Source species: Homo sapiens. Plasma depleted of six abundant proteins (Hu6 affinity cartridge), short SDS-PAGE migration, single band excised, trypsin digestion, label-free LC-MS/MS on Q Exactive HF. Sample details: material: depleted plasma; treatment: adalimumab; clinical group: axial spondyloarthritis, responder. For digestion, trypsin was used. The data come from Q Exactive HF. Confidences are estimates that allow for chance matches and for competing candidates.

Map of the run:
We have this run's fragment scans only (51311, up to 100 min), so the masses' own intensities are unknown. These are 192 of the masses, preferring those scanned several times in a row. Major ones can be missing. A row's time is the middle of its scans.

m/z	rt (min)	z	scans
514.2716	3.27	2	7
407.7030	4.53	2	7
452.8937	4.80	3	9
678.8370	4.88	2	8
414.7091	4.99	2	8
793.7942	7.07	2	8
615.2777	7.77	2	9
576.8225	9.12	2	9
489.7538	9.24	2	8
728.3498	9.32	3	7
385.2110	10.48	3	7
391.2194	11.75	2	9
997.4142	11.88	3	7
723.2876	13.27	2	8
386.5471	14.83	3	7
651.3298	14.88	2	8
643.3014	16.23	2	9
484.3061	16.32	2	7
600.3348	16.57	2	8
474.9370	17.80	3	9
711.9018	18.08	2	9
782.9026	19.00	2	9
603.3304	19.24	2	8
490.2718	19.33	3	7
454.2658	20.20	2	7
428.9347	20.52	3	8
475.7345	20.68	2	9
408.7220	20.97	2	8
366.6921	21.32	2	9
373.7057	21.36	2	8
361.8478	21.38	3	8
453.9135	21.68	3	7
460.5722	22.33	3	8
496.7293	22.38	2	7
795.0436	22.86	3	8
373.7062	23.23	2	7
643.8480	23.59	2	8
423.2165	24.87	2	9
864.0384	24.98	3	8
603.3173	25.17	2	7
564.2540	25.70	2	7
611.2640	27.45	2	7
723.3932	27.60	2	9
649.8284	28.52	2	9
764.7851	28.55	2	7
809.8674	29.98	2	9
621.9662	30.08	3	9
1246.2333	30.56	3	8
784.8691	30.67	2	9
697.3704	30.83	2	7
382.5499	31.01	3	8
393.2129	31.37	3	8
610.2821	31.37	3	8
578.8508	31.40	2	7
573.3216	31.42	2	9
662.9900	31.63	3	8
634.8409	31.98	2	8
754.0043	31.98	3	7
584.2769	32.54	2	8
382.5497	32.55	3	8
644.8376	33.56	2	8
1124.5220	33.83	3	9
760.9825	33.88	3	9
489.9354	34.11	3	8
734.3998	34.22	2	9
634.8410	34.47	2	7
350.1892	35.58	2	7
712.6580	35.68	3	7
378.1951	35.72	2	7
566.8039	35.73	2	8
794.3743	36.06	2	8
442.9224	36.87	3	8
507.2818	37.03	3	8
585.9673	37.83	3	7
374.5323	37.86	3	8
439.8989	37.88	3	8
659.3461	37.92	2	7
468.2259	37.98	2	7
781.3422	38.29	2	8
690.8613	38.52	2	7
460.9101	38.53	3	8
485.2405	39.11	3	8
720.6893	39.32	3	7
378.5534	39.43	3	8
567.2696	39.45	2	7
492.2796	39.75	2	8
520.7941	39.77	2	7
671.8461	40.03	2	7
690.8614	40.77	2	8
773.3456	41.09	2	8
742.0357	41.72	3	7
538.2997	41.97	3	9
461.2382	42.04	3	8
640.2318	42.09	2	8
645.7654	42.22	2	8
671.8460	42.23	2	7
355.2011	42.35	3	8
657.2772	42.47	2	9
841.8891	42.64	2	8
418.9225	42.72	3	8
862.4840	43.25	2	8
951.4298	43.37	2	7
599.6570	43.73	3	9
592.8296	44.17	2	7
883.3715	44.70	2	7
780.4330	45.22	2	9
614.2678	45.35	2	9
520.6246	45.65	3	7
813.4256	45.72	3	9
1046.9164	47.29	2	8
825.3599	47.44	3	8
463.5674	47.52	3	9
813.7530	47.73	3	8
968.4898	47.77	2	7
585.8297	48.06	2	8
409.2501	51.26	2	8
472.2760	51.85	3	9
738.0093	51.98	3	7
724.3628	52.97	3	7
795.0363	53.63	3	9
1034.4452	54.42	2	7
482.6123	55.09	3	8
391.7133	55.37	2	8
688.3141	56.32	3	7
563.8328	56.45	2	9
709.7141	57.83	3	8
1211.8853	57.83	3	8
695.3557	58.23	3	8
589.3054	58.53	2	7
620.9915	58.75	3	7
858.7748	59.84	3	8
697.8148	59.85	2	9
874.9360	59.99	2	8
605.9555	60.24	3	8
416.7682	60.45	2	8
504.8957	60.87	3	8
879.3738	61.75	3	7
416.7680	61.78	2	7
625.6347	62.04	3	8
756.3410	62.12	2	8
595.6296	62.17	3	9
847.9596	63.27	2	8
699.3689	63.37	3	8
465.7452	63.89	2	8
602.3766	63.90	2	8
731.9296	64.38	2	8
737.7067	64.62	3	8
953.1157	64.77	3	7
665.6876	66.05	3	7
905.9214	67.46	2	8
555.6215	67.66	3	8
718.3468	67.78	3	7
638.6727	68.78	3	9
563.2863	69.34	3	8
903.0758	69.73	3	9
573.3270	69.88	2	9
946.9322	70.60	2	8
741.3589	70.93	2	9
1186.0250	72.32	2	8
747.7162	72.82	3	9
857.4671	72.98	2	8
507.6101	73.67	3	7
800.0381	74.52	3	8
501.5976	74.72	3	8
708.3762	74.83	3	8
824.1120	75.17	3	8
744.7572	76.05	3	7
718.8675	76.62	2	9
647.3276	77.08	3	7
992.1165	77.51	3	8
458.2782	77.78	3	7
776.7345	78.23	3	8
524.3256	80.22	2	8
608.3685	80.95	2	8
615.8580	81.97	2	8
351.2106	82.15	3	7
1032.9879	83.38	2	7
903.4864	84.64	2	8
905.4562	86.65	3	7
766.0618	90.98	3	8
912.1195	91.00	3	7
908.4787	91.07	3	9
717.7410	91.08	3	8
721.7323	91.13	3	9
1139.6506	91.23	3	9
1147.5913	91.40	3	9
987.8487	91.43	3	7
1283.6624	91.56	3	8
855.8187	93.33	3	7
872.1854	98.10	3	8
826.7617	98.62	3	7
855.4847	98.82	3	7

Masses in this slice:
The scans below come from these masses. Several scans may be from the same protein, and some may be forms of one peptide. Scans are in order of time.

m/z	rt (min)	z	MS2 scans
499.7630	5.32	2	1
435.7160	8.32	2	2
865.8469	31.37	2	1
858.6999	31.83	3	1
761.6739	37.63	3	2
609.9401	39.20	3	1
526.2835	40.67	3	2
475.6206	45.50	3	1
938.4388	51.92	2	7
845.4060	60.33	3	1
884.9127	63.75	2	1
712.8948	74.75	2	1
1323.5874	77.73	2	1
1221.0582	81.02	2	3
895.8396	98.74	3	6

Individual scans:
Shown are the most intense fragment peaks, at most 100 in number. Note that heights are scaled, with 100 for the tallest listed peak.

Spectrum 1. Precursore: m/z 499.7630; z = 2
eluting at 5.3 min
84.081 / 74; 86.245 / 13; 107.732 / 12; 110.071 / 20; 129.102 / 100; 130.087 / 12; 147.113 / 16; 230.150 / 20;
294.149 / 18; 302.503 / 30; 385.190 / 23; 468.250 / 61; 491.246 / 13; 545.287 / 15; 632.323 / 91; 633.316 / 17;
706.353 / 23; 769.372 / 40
Marked peaks:
  545.287 y4
  632.323 y5 +S
  769.372 y6 +H
  385.190 y6++
  230.150 b2 +KT
  491.246 precursor-NH3++
  84.081 imm(K-NH3)
  110.071 imm(H)
Peptide: KTHSLC[Carbamidomethyl]PR
Confidence: highly likely

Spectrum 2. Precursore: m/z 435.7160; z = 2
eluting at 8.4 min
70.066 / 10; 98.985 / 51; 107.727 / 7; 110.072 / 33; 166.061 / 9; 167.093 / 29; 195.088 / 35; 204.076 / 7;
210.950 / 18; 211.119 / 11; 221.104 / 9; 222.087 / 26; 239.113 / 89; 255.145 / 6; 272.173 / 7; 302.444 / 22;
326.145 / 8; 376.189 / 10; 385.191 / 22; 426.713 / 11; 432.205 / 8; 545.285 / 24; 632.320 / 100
Against scan 1, the neutral mass is about 128.09 Da lighter. Shared peaks include scan 1's y4, y5 and y6++.
Marked peaks:
  272.173 y2 +PR
  432.205 y3 +C[Carbamidomethyl]
  545.285 y4 +L
  632.320 y5 +S
  385.191 y6++ +H
  239.113 b2 +TH
  326.145 b3 +S
  255.145 y2-NH3
  376.189 y6-H2O++
  221.104 b2-H2O
  211.119 a2
  426.713 precursor-H2O++
  70.066 imm(P)
  110.072 imm(H)
Peptide: THSLC[Carbamidomethyl]PR
Confidence: almost certain

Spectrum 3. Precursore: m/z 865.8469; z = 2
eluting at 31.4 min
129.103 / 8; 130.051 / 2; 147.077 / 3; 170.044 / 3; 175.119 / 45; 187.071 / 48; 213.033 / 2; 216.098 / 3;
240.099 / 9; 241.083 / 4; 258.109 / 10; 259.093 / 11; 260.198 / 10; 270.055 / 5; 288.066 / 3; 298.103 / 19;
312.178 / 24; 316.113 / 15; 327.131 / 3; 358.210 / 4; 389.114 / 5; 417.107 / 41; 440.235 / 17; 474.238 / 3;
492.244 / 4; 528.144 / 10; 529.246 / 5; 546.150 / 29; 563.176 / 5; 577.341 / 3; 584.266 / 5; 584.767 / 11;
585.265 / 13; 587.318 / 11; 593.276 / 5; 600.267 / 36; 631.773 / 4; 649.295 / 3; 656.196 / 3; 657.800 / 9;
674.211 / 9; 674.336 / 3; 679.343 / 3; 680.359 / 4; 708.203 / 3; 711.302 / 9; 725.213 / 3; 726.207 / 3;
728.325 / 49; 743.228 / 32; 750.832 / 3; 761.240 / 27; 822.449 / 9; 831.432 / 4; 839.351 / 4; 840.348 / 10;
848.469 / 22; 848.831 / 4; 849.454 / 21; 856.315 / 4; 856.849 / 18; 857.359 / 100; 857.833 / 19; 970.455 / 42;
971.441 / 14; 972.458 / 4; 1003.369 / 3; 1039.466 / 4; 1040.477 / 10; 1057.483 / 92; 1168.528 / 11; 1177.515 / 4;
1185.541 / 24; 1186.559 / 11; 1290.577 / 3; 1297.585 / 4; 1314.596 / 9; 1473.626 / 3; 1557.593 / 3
Marked peaks:
  175.119 y1 +R
  312.178 y2 +H
  440.235 y3 +Q
  600.267 y4 +C[Carbamidomethyl]
  728.325 y5 +Q
  857.359 y6 +E
  970.455 y7 +L
  1057.483 y8 +S
  529.246 y8++
  1185.541 y9 +Q
  593.276 y9++
  1314.596 y10 +E
  657.800 y10++
  750.832 y12++ +GE
  288.066 b3 +C[Pyro-carbamidomethyl]SG
  417.107 b4 +E
  546.150 b5 +E
  674.211 b6 +Q
  761.240 b7 +S
  1003.369 b9 +LE
  711.302 y5-NH3
  839.351 y6-H2O
  840.348 y6-NH3
  1039.466 y8-H2O
  1168.528 y9-NH3
  584.266 y9-H2O++
  584.767 y9-NH3++
  213.033 b2-H2O
  270.055 b3-H2O
  528.144 b5-H2O
  656.196 b6-H2O
  743.228 b7-H2O
  856.315 b8-H2O
  389.114 a4
  856.849 precursor-H2O++
  187.071 int(GE)
  216.098 int(QS)
  240.099 int(EQ-H2O)
  241.083 int(EE-H2O)
  258.109 int(EQ)
  259.093 int(EE)
  298.103 int(GEE-H2O)
  316.113 int(GEE)
  585.265 y9-NH3++ 13C
Peptide: C[Pyro-carbamidomethyl]SGEEQSLEQC[Carbamidomethyl]QHR
Confidence: more likely than not

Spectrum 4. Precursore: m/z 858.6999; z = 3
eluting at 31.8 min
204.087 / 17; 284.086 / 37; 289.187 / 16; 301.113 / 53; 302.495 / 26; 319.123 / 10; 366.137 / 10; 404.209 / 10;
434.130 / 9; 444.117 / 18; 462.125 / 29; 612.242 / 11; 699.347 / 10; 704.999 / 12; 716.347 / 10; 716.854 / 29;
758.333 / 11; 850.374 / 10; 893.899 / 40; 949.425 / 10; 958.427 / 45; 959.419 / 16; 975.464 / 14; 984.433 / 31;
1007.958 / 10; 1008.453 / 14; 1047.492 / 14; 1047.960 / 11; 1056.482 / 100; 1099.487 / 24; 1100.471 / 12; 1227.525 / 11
Marked peaks:
  289.187 y3 +AAK
  404.209 y4 +D
  984.433 y8
  1099.487 y9 +D
  1227.525 y10 +Q
  850.374 y14++
  893.899 y15++ +S
  958.427 y16++ +Q[Deamidated]
  1007.958 y17++ +V
  1056.482 y18++ +P
  462.125 b4
  949.425 y16-H2O++
  1047.492 y18-H2O++
  1047.960 y18-NH3++
  284.086 b3-H2O
  444.117 b4-H2O
  434.130 a4
  1008.453 y17++ 13C
Peptide: EGDC[Carbamidomethyl]PVQ[Deamidated]SGKTWQDC[Carbamidomethyl]EYKDAAK selected as M+1
Confidence: highly likely

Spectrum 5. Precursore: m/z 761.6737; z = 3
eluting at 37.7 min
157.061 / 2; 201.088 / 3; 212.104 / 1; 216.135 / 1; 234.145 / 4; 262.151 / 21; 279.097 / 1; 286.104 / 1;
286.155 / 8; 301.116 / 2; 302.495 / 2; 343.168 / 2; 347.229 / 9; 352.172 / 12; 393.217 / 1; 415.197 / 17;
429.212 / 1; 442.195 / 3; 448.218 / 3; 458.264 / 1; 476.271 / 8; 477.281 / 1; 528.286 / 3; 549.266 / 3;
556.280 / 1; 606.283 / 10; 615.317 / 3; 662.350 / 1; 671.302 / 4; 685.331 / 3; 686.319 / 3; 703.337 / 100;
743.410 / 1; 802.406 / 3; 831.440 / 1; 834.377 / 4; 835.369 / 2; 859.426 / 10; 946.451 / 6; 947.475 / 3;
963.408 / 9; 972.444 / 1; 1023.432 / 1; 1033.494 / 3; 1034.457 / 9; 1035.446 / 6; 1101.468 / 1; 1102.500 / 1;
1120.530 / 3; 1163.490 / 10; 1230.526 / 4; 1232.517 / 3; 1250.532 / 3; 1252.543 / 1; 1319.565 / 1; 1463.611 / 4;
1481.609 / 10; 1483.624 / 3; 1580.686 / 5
Marked peaks:
  262.151 y2 +SR
  448.218 y4 +AD
  549.266 y5 +T
  606.283 y6 +G
  703.337 y7 +P
  352.172 y7++
  802.406 y8 +V
  859.426 y9 +G
  946.451 y10 +S
  1033.494 y11 +S
  1120.530 y12 +S
  393.217 b3 +KYT
  556.280 b4 +Y
  685.331 y7-H2O
  686.319 y7-NH3
  343.168 y7-H2O++
  1102.500 y12-H2O
  1232.517 b10-NH3
  1463.611 b13-NH3
  528.286 a4
  201.088 int(EA)
  442.195 int(PGTAD)
Peptide: KYTYNYEAESSSGVPGTADSR selected as M+1
Confidence: highly likely

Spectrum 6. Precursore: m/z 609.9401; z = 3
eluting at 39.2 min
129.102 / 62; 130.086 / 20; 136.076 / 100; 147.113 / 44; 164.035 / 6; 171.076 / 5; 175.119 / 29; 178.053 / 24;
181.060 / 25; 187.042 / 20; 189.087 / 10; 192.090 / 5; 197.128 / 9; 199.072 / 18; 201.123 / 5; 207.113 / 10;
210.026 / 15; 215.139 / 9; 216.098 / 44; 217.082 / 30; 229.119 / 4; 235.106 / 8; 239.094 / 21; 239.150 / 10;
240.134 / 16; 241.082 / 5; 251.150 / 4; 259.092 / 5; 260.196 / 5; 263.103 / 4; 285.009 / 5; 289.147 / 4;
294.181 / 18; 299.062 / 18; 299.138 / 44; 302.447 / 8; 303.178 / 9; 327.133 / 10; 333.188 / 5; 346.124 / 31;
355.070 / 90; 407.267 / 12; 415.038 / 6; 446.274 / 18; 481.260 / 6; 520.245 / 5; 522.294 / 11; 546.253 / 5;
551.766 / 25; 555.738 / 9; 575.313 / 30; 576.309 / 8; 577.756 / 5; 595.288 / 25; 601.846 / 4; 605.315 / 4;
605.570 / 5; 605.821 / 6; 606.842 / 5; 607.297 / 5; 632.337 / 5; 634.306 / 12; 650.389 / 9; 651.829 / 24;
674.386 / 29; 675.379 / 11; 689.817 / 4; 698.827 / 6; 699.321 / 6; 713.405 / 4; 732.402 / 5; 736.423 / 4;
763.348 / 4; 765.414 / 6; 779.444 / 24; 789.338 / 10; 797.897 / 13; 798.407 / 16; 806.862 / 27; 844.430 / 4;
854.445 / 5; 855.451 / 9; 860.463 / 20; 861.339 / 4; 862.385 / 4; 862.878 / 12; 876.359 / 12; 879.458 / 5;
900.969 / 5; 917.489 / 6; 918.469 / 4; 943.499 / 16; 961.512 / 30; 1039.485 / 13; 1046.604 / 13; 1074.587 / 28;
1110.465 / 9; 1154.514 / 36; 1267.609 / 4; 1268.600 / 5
Marked peaks:
  147.113 y1 +K
  294.181 y2 +F
  407.267 y3 +L
  522.294 y4 +D
  650.389 y5 +K
  765.414 y6 +D
  879.458 y7 +N
  1039.485 y8 +C[Carbamidomethyl]
  520.245 y8++
  1154.514 y9 +D
  577.756 y9++
  1267.609 y10 +I
  634.306 y10++
  698.827 y11++ +E
  763.348 y12++ +E
  806.862 y13++ +S
  216.098 b2 +SQ
  789.338 b7
  129.102 y1-H2O
  130.086 y1-NH3
  689.817 y11-H2O++
  862.385 y14-NH3++
  199.072 b2-NH3
  346.124 int(SEE)
Peptide: SQSEEIDC[Carbamidomethyl]NDKDLFK
Confidence: almost certain

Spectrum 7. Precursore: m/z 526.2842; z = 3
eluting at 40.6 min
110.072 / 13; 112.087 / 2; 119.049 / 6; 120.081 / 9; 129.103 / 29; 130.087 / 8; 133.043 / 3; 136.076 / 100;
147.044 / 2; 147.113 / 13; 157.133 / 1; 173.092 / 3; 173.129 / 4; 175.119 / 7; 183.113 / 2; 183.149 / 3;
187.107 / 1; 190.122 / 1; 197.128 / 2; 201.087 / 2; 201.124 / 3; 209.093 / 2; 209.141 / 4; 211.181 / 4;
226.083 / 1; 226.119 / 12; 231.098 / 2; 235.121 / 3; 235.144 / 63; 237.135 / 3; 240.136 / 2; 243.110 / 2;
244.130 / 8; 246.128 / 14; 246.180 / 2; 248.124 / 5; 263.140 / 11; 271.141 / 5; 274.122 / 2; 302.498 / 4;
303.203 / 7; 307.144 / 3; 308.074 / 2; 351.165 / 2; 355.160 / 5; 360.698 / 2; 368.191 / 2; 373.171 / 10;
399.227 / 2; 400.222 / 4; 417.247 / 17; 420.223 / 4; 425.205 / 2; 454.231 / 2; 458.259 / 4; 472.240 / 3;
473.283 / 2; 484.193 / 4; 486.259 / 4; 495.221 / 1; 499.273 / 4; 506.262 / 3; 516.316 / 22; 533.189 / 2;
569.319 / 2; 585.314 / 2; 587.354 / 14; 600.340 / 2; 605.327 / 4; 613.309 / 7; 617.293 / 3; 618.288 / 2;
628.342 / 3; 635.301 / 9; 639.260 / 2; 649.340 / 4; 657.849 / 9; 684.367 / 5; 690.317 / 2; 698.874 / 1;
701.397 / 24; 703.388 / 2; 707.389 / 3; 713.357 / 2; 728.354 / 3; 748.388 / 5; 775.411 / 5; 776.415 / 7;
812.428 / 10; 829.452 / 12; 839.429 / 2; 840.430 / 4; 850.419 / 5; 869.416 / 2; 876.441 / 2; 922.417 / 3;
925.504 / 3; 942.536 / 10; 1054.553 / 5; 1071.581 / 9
Marked peaks:
  147.113 y1 +K
  246.180 y2 +V
  303.203 y3 +G
  417.247 y4 +N
  516.316 y5 +V
  587.354 y6 +A
  701.397 y7 +N
  829.452 y8 +Q
  942.536 y9 +I
  1071.581 y10 +E
  600.340 y11++ +K
  657.849 y12++ +N[Deamidated]
  707.389 y13++ +V
  263.140 b2 +YV
  506.262 b4 +N[Deamidated]K
  635.301 b5 +E
  748.388 b6 +I
  876.441 b7 +Q
  129.103 y1-H2O
  130.087 y1-NH3
  400.222 y4-NH3
  684.367 y7-NH3
  812.428 y8-NH3
  925.504 y9-NH3
  1054.553 y10-NH3
  649.340 y12-NH3++
  698.874 y13-NH3++
  617.293 b5-H2O
  235.144 a2
  243.110 int(QN)
  244.130 int(N[Deamidated]K)
  271.141 int(VNG)
  355.160 int(N[Deamidated]KE-H2O)
  373.171 int(N[Deamidated]KE)
  472.240 int(VN[Deamidated]KE)
  486.259 int(N[Deamidated]KEI)
  136.076 imm(Y)
Peptide: YVN[Deamidated]KEIQNAVNGVK
Confidence: almost certain

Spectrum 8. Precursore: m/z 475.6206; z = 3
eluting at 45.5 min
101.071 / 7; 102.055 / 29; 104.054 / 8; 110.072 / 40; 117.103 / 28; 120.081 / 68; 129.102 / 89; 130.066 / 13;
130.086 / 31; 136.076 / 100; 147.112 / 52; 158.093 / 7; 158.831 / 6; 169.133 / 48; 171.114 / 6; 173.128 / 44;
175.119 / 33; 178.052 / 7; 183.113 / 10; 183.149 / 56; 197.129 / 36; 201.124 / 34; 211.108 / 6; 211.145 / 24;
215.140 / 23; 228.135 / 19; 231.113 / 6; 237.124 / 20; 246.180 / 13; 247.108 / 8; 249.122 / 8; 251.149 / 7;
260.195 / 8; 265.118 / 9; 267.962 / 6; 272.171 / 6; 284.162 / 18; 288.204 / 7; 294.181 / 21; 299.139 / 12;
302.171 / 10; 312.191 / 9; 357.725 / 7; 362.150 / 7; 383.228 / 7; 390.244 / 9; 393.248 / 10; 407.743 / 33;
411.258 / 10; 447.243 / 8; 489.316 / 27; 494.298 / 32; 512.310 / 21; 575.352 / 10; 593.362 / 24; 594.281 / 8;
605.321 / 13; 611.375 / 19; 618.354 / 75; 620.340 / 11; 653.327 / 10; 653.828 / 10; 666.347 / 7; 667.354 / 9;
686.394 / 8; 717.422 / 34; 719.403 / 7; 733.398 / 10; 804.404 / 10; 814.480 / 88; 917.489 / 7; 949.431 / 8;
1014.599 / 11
Marked peaks:
  147.112 y1 +K
  390.244 y3 +SR
  489.316 y4 +V
  618.354 y5 +E
  717.422 y6 +V
  814.480 y7 +P
  407.743 y7++
  1014.599 y9 +TV
  211.145 b2 +PI
  312.191 b3 +T
  411.258 b4 +V
  512.310 b5 +T
  611.375 b6 +V
  129.102 y1-H2O
  130.086 y1-NH3
  294.181 b3-H2O
  393.248 b4-H2O
  494.298 b5-H2O
  593.362 b6-H2O
  183.149 a2
  284.162 int(TVT-H2O)
  302.171 int(TVT)
  102.055 imm(E)
Peptide: PITVTVPVEVSRK
Confidence: almost certain

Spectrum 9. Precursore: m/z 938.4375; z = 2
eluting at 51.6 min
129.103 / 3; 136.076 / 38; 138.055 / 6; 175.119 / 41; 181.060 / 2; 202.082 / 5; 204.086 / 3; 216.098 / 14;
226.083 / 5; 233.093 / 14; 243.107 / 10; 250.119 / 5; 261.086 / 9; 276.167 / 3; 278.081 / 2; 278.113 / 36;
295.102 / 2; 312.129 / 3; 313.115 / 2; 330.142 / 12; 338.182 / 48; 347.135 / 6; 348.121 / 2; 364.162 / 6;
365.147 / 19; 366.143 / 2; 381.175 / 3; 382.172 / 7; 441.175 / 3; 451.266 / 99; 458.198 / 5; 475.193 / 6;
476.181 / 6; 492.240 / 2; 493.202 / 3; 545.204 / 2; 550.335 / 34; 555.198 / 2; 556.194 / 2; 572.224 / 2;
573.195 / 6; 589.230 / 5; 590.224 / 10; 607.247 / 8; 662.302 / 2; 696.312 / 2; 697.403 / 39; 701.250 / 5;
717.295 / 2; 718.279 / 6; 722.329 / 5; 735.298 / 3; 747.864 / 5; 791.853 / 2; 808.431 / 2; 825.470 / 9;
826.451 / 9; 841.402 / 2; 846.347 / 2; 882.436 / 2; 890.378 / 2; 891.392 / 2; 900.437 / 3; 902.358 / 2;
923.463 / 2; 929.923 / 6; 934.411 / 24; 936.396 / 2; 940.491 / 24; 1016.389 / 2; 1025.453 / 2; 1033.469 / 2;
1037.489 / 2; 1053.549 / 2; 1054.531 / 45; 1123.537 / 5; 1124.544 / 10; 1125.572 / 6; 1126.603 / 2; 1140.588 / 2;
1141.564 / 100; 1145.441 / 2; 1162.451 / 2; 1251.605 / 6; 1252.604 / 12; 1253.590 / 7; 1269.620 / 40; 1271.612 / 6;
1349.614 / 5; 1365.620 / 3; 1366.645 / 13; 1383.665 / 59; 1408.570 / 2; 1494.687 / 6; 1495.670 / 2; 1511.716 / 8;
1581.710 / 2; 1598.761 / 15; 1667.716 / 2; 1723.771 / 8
Marked peaks:
  175.119 y1 +R
  338.182 y2 +Y
  451.266 y3 +L
  550.335 y4 +V
  697.403 y5 +F
  826.451 y6 +Q[Deamidated]
  940.491 y7 +N
  1054.531 y8 +N
  1141.564 y9 +S
  1269.620 y10 +Q
  1383.665 y11 +N
  1511.716 y12 +Q
  1598.761 y13 +S
  278.113 b2 +YN
  365.147 b3 +S
  493.202 b4 +Q
  607.247 b5 +N
  923.463 y7-NH3
  1124.544 y9-NH3
  1251.605 y10-H2O
  1252.604 y10-NH3
  1366.645 y11-NH3
  1494.687 y12-NH3
  261.086 b2-NH3
  347.135 b3-H2O
  348.121 b3-NH3
  475.193 b4-H2O
  476.181 b4-NH3
  589.230 b5-H2O
  590.224 b5-NH3
  717.295 b6-H2O
  718.279 b6-NH3
  1162.451 b10-NH3
  1408.570 b12-NH3
  250.119 a2
  929.923 precursor-NH3++
  202.082 int(NS)
  216.098 int(SQ)
  243.107 int(QN)
  312.129 int(NSQ-H2O)
  330.142 int(NSQ)
  458.198 int(SQNQ)
  136.076 imm(Y)
Peptide: YNSQNQSNNQ[Deamidated]FVLYR
Confidence: more likely than not
Also possible: YNSQNQSNN[Deamidated]QFVLYR (less likely)

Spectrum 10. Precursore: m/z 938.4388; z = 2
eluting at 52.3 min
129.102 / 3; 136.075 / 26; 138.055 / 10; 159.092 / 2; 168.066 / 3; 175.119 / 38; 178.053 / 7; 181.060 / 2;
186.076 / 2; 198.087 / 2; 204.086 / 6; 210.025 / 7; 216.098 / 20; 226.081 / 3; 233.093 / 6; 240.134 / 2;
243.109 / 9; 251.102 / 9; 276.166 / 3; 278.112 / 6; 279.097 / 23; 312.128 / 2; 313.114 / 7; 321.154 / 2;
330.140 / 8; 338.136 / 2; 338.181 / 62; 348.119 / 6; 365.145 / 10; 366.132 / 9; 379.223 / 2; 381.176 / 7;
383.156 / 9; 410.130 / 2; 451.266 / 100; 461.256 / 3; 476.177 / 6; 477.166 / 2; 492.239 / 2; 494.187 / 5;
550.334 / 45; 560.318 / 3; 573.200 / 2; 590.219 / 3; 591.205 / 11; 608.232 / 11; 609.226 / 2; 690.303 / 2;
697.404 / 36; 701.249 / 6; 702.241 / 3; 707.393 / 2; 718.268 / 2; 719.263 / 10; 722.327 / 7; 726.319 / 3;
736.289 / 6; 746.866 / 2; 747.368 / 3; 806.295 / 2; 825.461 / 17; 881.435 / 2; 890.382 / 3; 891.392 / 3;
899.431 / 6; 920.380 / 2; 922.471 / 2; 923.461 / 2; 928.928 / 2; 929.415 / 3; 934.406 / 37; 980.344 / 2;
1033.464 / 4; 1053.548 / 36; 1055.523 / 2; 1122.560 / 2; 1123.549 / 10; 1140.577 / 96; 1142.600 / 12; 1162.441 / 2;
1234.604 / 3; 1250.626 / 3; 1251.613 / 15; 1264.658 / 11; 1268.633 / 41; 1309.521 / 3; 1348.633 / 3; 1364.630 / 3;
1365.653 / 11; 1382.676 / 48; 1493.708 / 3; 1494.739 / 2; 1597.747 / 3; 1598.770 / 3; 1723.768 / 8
Marked peaks:
  175.119 y1 +R
  338.181 y2 +Y
  451.266 y3 +L
  550.334 y4 +V
  697.404 y5 +F
  825.461 y6 +Q
  1053.548 y8 +NN
  1140.577 y9 +S
  1268.633 y10 +Q
  1382.676 y11 +N
  279.097 b2 +YN[Deamidated]
  366.132 b3 +S
  494.187 b4 +Q
  608.232 b5 +N
  736.289 b6 +Q
  321.154 y2-NH3
  922.471 y7-NH3
  1122.560 y9-H2O
  1123.549 y9-NH3
  1250.626 y10-H2O
  1251.613 y10-NH3
  1365.653 y11-NH3
  1493.708 y12-NH3
  746.866 y12-H2O++
  348.119 b3-H2O
  476.177 b4-H2O
  590.219 b5-H2O
  591.205 b5-NH3
  719.263 b6-NH3
  806.295 b7-NH3
  1162.441 b10-NH3
  251.102 a2
  338.136 a3
  198.087 int(SQ-H2O)
  216.098 int(SQ)
  243.109 int(QN)
  312.128 int(SQN-H2O)
  330.140 int(SQN)
  136.075 imm(Y)
  747.368 y12-H2O++ 13C
Peptide: YN[Deamidated]SQNQSNNQFVLYR
Confidence: almost certain

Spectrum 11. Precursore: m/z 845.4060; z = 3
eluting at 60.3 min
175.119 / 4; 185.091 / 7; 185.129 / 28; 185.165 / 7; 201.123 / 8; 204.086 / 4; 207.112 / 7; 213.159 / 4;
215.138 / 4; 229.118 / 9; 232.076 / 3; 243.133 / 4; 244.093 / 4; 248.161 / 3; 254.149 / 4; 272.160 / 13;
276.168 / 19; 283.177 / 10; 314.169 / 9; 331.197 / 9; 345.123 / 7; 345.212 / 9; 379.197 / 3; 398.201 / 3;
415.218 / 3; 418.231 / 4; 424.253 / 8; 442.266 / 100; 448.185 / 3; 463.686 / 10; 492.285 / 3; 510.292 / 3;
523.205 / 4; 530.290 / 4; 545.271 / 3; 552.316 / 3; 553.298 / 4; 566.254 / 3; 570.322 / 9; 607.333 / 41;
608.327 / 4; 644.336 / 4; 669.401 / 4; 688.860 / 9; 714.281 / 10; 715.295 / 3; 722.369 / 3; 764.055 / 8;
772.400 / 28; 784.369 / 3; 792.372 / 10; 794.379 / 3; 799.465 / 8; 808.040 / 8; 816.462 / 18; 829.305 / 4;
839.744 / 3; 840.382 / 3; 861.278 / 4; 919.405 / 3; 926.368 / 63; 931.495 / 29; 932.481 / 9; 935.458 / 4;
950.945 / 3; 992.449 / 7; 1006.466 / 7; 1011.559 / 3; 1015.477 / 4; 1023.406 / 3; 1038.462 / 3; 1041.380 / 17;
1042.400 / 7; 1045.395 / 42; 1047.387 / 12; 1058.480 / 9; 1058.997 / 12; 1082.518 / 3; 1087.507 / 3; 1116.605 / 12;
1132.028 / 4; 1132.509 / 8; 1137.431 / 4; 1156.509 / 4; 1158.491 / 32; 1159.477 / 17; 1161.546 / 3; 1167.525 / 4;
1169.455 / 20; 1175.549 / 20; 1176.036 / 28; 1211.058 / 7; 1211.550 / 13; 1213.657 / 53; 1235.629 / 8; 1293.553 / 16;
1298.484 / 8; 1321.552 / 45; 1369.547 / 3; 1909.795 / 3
Marked peaks:
  248.161 y2 +TK
  345.212 y3 +P
  442.266 y4 +P
  570.322 y5 +Q
  669.401 y6 +V
  816.462 y7 +F
  931.495 y8 +D
  530.290 y9++ +K
  1116.605 y10 +G
  1213.657 y11 +P
  607.333 y11++
  688.860 y12++ +Y
  950.945 y16++
  1058.480 y18++ +SQ
  1132.028 y19++ +F
  1175.549 y20++ +S
  1211.058 y21++ +A
  185.129 b2 +IA
  272.160 b3 +S
  1045.395 b9
  1158.491 b10 +I
  1321.552 b11 +Y
  424.253 y4-H2O
  552.316 y5-H2O
  553.298 y5-NH3
  1006.466 y17-NH3++
  254.149 b3-H2O
  1038.462 b18-NH3++
  1293.553 a11
  283.177 int(PGK)
  398.201 int(PGKD)
  545.271 int(PGKDF)
  644.336 int(PGKDFV)
  1211.550 y21++ 13C
Peptide: IASFSQNC[Carbamidomethyl]DIYPGKDFVQPPTK with a sodium ion in place of a proton (+21.982 Da); the site is not settled
Confidence: highly likely

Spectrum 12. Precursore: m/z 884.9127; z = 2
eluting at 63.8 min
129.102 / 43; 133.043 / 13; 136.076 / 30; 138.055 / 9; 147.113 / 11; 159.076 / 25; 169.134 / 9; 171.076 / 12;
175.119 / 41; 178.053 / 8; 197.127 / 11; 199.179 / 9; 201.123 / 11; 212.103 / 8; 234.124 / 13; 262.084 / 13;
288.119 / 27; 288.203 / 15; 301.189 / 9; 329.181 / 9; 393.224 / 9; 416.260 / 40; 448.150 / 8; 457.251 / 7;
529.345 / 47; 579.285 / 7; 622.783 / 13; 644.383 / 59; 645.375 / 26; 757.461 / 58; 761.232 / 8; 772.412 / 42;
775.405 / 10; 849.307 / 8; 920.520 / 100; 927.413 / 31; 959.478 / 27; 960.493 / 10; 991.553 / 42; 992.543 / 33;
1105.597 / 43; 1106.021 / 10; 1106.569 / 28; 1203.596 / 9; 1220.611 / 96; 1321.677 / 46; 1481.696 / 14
Marked peaks:
  175.119 y1 +R
  288.203 y2 +L
  416.260 y3 +Q
  529.345 y4 +I
  757.461 y6 +ID
  920.520 y7 +Y
  991.553 y8 +A
  1105.597 y9 +N
  1220.611 y10 +D
  1321.677 y11 +T
  1481.696 y12 +C[Carbamidomethyl]
  159.076 b2 +TG
  288.119 b3 +E
  448.150 b4 +C[Carbamidomethyl]
  849.307 b8
  1203.596 y10-NH3
  761.232 b7-NH3
  262.084 int(C[Carbamidomethyl]T)
  133.043 imm(C(cam))
  136.076 imm(Y)
Peptide: TGEC[Carbamidomethyl]TDNAYIDIQLR
Confidence: almost certain

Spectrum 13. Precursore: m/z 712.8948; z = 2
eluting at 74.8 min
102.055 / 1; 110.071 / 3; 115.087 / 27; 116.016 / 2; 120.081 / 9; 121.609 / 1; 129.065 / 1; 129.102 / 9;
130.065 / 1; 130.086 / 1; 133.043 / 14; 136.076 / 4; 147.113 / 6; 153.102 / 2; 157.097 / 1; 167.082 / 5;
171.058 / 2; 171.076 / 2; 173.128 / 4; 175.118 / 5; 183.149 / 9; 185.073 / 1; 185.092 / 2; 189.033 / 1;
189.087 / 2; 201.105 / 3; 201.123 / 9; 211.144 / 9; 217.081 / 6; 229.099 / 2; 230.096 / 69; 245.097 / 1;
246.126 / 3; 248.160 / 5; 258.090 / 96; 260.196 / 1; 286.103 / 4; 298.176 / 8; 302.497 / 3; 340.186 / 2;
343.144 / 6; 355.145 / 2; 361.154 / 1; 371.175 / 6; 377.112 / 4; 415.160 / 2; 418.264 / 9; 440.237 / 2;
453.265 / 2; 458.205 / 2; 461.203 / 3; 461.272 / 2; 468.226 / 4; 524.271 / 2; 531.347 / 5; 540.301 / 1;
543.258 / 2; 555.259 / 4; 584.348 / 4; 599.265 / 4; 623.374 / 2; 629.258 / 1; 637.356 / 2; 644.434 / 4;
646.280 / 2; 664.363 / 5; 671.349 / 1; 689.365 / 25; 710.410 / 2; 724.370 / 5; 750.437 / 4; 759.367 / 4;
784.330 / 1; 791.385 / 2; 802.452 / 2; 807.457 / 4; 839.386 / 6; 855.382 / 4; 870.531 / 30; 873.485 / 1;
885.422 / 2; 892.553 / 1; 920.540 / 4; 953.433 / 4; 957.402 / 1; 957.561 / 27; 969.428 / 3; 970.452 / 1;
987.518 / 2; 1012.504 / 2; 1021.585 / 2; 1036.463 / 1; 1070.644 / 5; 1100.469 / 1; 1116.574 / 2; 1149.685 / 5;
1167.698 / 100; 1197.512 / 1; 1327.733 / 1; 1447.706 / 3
Marked peaks:
  147.113 y1 +K
  248.160 y2 +T
  418.264 y4 +GL
  531.347 y5 +L
  644.434 y6 +L
  870.531 y8 +PE
  957.561 y9 +S
  1070.644 y10 +L
  1167.698 y11 +P
  584.348 y11++
  1327.733 y12 +C[Carbamidomethyl]
  664.363 y12++
  258.090 b2 +PC[Carbamidomethyl]
  355.145 b3 +P
  468.226 b4 +L
  555.259 b5 +S
  129.102 y1-H2O
  130.086 y1-NH3
  1149.685 y11-H2O
  230.096 a2
  157.097 int(SP-CO)
  167.082 int(SP-H2O)
  173.128 int(LS-CO)
  183.149 int(PL-CO)
  185.092 int(SP)
  201.123 int(LS)
  211.144 int(PL)
  298.176 int(PLS)
  340.186 int(PEL)
  371.175 int(C[Carbamidomethyl]PL)
  458.205 int(C[Carbamidomethyl]PLS)
  524.271 int(PLSPE)
  623.374 int(PELLGL)
  637.356 int(PLSPEL)
  102.055 imm(E)
  133.043 imm(C(cam))
Peptide: PC[Carbamidomethyl]PLSPELLGLTK
Confidence: almost certain

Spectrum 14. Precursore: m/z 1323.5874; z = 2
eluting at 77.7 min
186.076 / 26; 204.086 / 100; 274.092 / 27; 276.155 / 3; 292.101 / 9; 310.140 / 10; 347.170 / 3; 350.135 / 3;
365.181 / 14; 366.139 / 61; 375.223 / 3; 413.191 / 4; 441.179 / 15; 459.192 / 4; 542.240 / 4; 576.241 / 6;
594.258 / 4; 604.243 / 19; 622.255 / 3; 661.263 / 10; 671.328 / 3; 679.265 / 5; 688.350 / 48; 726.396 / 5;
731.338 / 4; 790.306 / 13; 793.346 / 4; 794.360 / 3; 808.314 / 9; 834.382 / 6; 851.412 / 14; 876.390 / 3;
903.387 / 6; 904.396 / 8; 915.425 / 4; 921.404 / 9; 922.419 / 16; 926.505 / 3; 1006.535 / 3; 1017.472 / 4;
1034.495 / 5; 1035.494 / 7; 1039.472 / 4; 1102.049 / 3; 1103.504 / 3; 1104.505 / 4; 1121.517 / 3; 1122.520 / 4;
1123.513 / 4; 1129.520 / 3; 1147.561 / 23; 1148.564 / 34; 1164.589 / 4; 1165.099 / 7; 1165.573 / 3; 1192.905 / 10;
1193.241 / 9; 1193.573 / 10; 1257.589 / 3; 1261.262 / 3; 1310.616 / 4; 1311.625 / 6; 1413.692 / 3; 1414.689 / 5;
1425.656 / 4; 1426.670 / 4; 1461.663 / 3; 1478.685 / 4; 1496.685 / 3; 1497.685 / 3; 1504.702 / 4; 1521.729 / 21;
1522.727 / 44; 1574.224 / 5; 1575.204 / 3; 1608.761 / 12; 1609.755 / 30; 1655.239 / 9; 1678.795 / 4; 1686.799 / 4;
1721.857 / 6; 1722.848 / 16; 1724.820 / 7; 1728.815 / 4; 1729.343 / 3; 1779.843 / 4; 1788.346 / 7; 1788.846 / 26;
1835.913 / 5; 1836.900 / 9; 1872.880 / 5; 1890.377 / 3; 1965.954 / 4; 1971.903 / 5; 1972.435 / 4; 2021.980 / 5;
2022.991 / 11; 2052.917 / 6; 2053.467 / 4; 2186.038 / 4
Marked peaks: none made
Peptide: no reliable match

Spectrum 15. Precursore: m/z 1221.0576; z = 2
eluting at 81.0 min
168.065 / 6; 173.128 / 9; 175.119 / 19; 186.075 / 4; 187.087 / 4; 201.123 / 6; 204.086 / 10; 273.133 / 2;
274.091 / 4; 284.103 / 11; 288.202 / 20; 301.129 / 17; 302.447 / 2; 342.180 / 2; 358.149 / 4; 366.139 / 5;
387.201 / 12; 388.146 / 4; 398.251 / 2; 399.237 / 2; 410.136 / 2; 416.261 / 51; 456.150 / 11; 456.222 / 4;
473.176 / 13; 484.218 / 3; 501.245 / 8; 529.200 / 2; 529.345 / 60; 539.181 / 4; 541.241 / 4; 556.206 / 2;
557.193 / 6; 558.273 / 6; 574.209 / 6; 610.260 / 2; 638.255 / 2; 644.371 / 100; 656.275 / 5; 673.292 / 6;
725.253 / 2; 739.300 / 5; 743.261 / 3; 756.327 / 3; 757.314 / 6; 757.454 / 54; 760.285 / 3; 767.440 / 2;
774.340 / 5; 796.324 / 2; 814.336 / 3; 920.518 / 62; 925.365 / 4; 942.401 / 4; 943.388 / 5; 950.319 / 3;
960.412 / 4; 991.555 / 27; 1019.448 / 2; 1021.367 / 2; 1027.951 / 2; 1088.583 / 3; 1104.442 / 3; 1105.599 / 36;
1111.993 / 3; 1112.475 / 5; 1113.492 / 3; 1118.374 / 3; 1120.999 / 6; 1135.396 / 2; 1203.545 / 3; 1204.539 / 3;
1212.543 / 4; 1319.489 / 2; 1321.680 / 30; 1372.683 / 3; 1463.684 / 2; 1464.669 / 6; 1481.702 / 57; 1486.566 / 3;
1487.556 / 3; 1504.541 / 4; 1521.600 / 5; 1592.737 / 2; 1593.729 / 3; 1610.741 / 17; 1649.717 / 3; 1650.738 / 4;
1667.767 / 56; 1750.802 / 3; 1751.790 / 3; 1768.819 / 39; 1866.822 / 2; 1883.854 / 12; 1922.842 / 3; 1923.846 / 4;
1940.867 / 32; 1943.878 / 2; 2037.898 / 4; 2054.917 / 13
Relative to scan 12, the neutral mass is about 672.29 Da heavier. Recurring here: that scan's y3, y4, y6, y7, y8, y9, y11 and y12. Moved by the same mass: scan 12's b3 to 960.412 (b9 here), b8 to 1521.600 (b14 here).
Marked peaks:
  175.119 y1 +R
  288.202 y2 +L
  416.261 y3 +Q
  529.345 y4 +I
  644.371 y5 +D
  757.454 y6 +I
  920.518 y7 +Y
  991.555 y8 +A
  1105.599 y9 +N
  1321.680 y11 +TD
  1481.702 y12 +C[Carbamidomethyl]
  1610.741 y13 +E
  1667.767 y14 +G
  1768.819 y15 +T
  1883.854 y16 +D
  1940.867 y17 +G
  2054.917 y18 +N
  1027.951 y18++
  1120.999 y19++ +W
  201.123 b2 +SL
  387.201 b3 +W
  501.245 b4 +N
  673.292 b6 +GD
  774.340 b7 +T
  960.412 b9 +GE
  1521.600 b14
  398.251 y3-H2O
  399.237 y3-NH3
  1088.583 y9-NH3
  1463.684 y12-H2O
  1464.669 y12-NH3
  1592.737 y13-H2O
  1593.729 y13-NH3
  1650.738 y14-NH3
  1750.802 y15-H2O
  1751.790 y15-NH3
  1866.822 y16-NH3
  1922.842 y17-H2O
  1923.846 y17-NH3
  1019.448 y18-NH3++
  1111.993 y19-H2O++
  1112.475 y19-NH3++
  484.218 b4-NH3
  541.241 b5-NH3
  756.327 b7-H2O
  757.314 b7-NH3
  814.336 b8-NH3
  942.401 b9-H2O
  1319.489 b12-NH3
  173.128 a2
  1212.543 precursor-NH3++
  273.133 int(WN-CO)
  301.129 int(WN)
  358.149 int(WNG)
  388.146 int(NGDT)
  473.176 int(WNGD)
Peptide: SLWNGDTGEC[Carbamidomethyl]TDNAYIDIQLR
Confidence: almost certain

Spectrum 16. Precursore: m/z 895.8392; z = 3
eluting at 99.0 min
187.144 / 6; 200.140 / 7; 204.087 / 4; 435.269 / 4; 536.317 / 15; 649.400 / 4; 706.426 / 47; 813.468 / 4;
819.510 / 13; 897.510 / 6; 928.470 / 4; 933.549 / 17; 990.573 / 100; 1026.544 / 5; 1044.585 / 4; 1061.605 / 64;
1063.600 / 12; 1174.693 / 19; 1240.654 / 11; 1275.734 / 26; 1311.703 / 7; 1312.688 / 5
Marked peaks:
  435.269 y3 +FLR
  536.317 y4 +T
  649.400 y5 +L
  706.426 y6 +G
  819.510 y7 +L
  933.549 y8 +N
  990.573 y9 +G
  1061.605 y10 +A
  1174.693 y11 +L
  1275.734 y12 +T
  200.140 b2 +AK
  1240.654 b12
  1311.703 b13 +A
  1044.585 y10-NH3
Peptide: AKSPPTMVDSLLAVTLAGNLGLTFLR
Confidence: almost certain

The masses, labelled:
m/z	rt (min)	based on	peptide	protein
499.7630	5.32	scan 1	KTHSLC[Carbamidomethyl]PR	APOC4
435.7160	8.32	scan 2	THSLC[Carbamidomethyl]PR	APOC4
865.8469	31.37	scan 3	C[Pyro-carbamidomethyl]SGEEQSLEQC[Carbamidomethyl]QHR (uncertain)	CD5L, if the peptide is right
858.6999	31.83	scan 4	EGDC[Carbamidomethyl]PVQ[Deamidated]SGKTWQDC[Carbamidomethyl]EYKDAAK selected as M+1	KNG1
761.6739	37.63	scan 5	KYTYNYEAESSSGVPGTADSR selected as M+1	APOB
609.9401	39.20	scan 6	SQSEEIDC[Carbamidomethyl]NDKDLFK	KNG1
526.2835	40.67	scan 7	YVN[Deamidated]KEIQNAVNGVK	CLU
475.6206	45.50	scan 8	PITVTVPVEVSRK	CLU
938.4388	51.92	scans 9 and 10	YN[Deamidated]SQNQSNNQFVLYR	KNG1
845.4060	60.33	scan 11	IASFSQNC[Carbamidomethyl]DIYPGKDFVQPPTK with a sodium ion in place of a proton (+21.982 Da) (unlocalised)	KNG1
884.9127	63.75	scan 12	TGEC[Carbamidomethyl]TDNAYIDIQLR	KNG1
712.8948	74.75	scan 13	PC[Carbamidomethyl]PLSPELLGLTK	PGLYRP2
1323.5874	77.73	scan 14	unlabelled	-
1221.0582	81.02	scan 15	SLWNGDTGEC[Carbamidomethyl]TDNAYIDIQLR	KNG1
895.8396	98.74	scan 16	AKSPPTMVDSLLAVTLAGNLGLTFLR	PGLYRP2

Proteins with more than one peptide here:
- Scans 1 and 2: 2 peptides of Apolipoprotein C-IV (APOC4, P55056). These scans cover residues 111-118 of its 127 residues.
- Scans 4, 6, 9, 10, 11, 12 and 15: 6 peptides of Kininogen-1 (KNG1, P01042). These scans cover residues 21-35, 44-58, 80-101 and 220-262 of its 644 residues.
- Scans 7 and 8: 2 peptides of Clusterin (CLU, P10909). These scans cover residues 41-54 and 414-426 of its 449 residues.
- Scans 13 and 16: 2 peptides of N-acetylmuramoyl-L-alanine amidase (PGLYRP2, Q96PD5). These scans cover residues 83-95 and 208-233 of its 576 residues.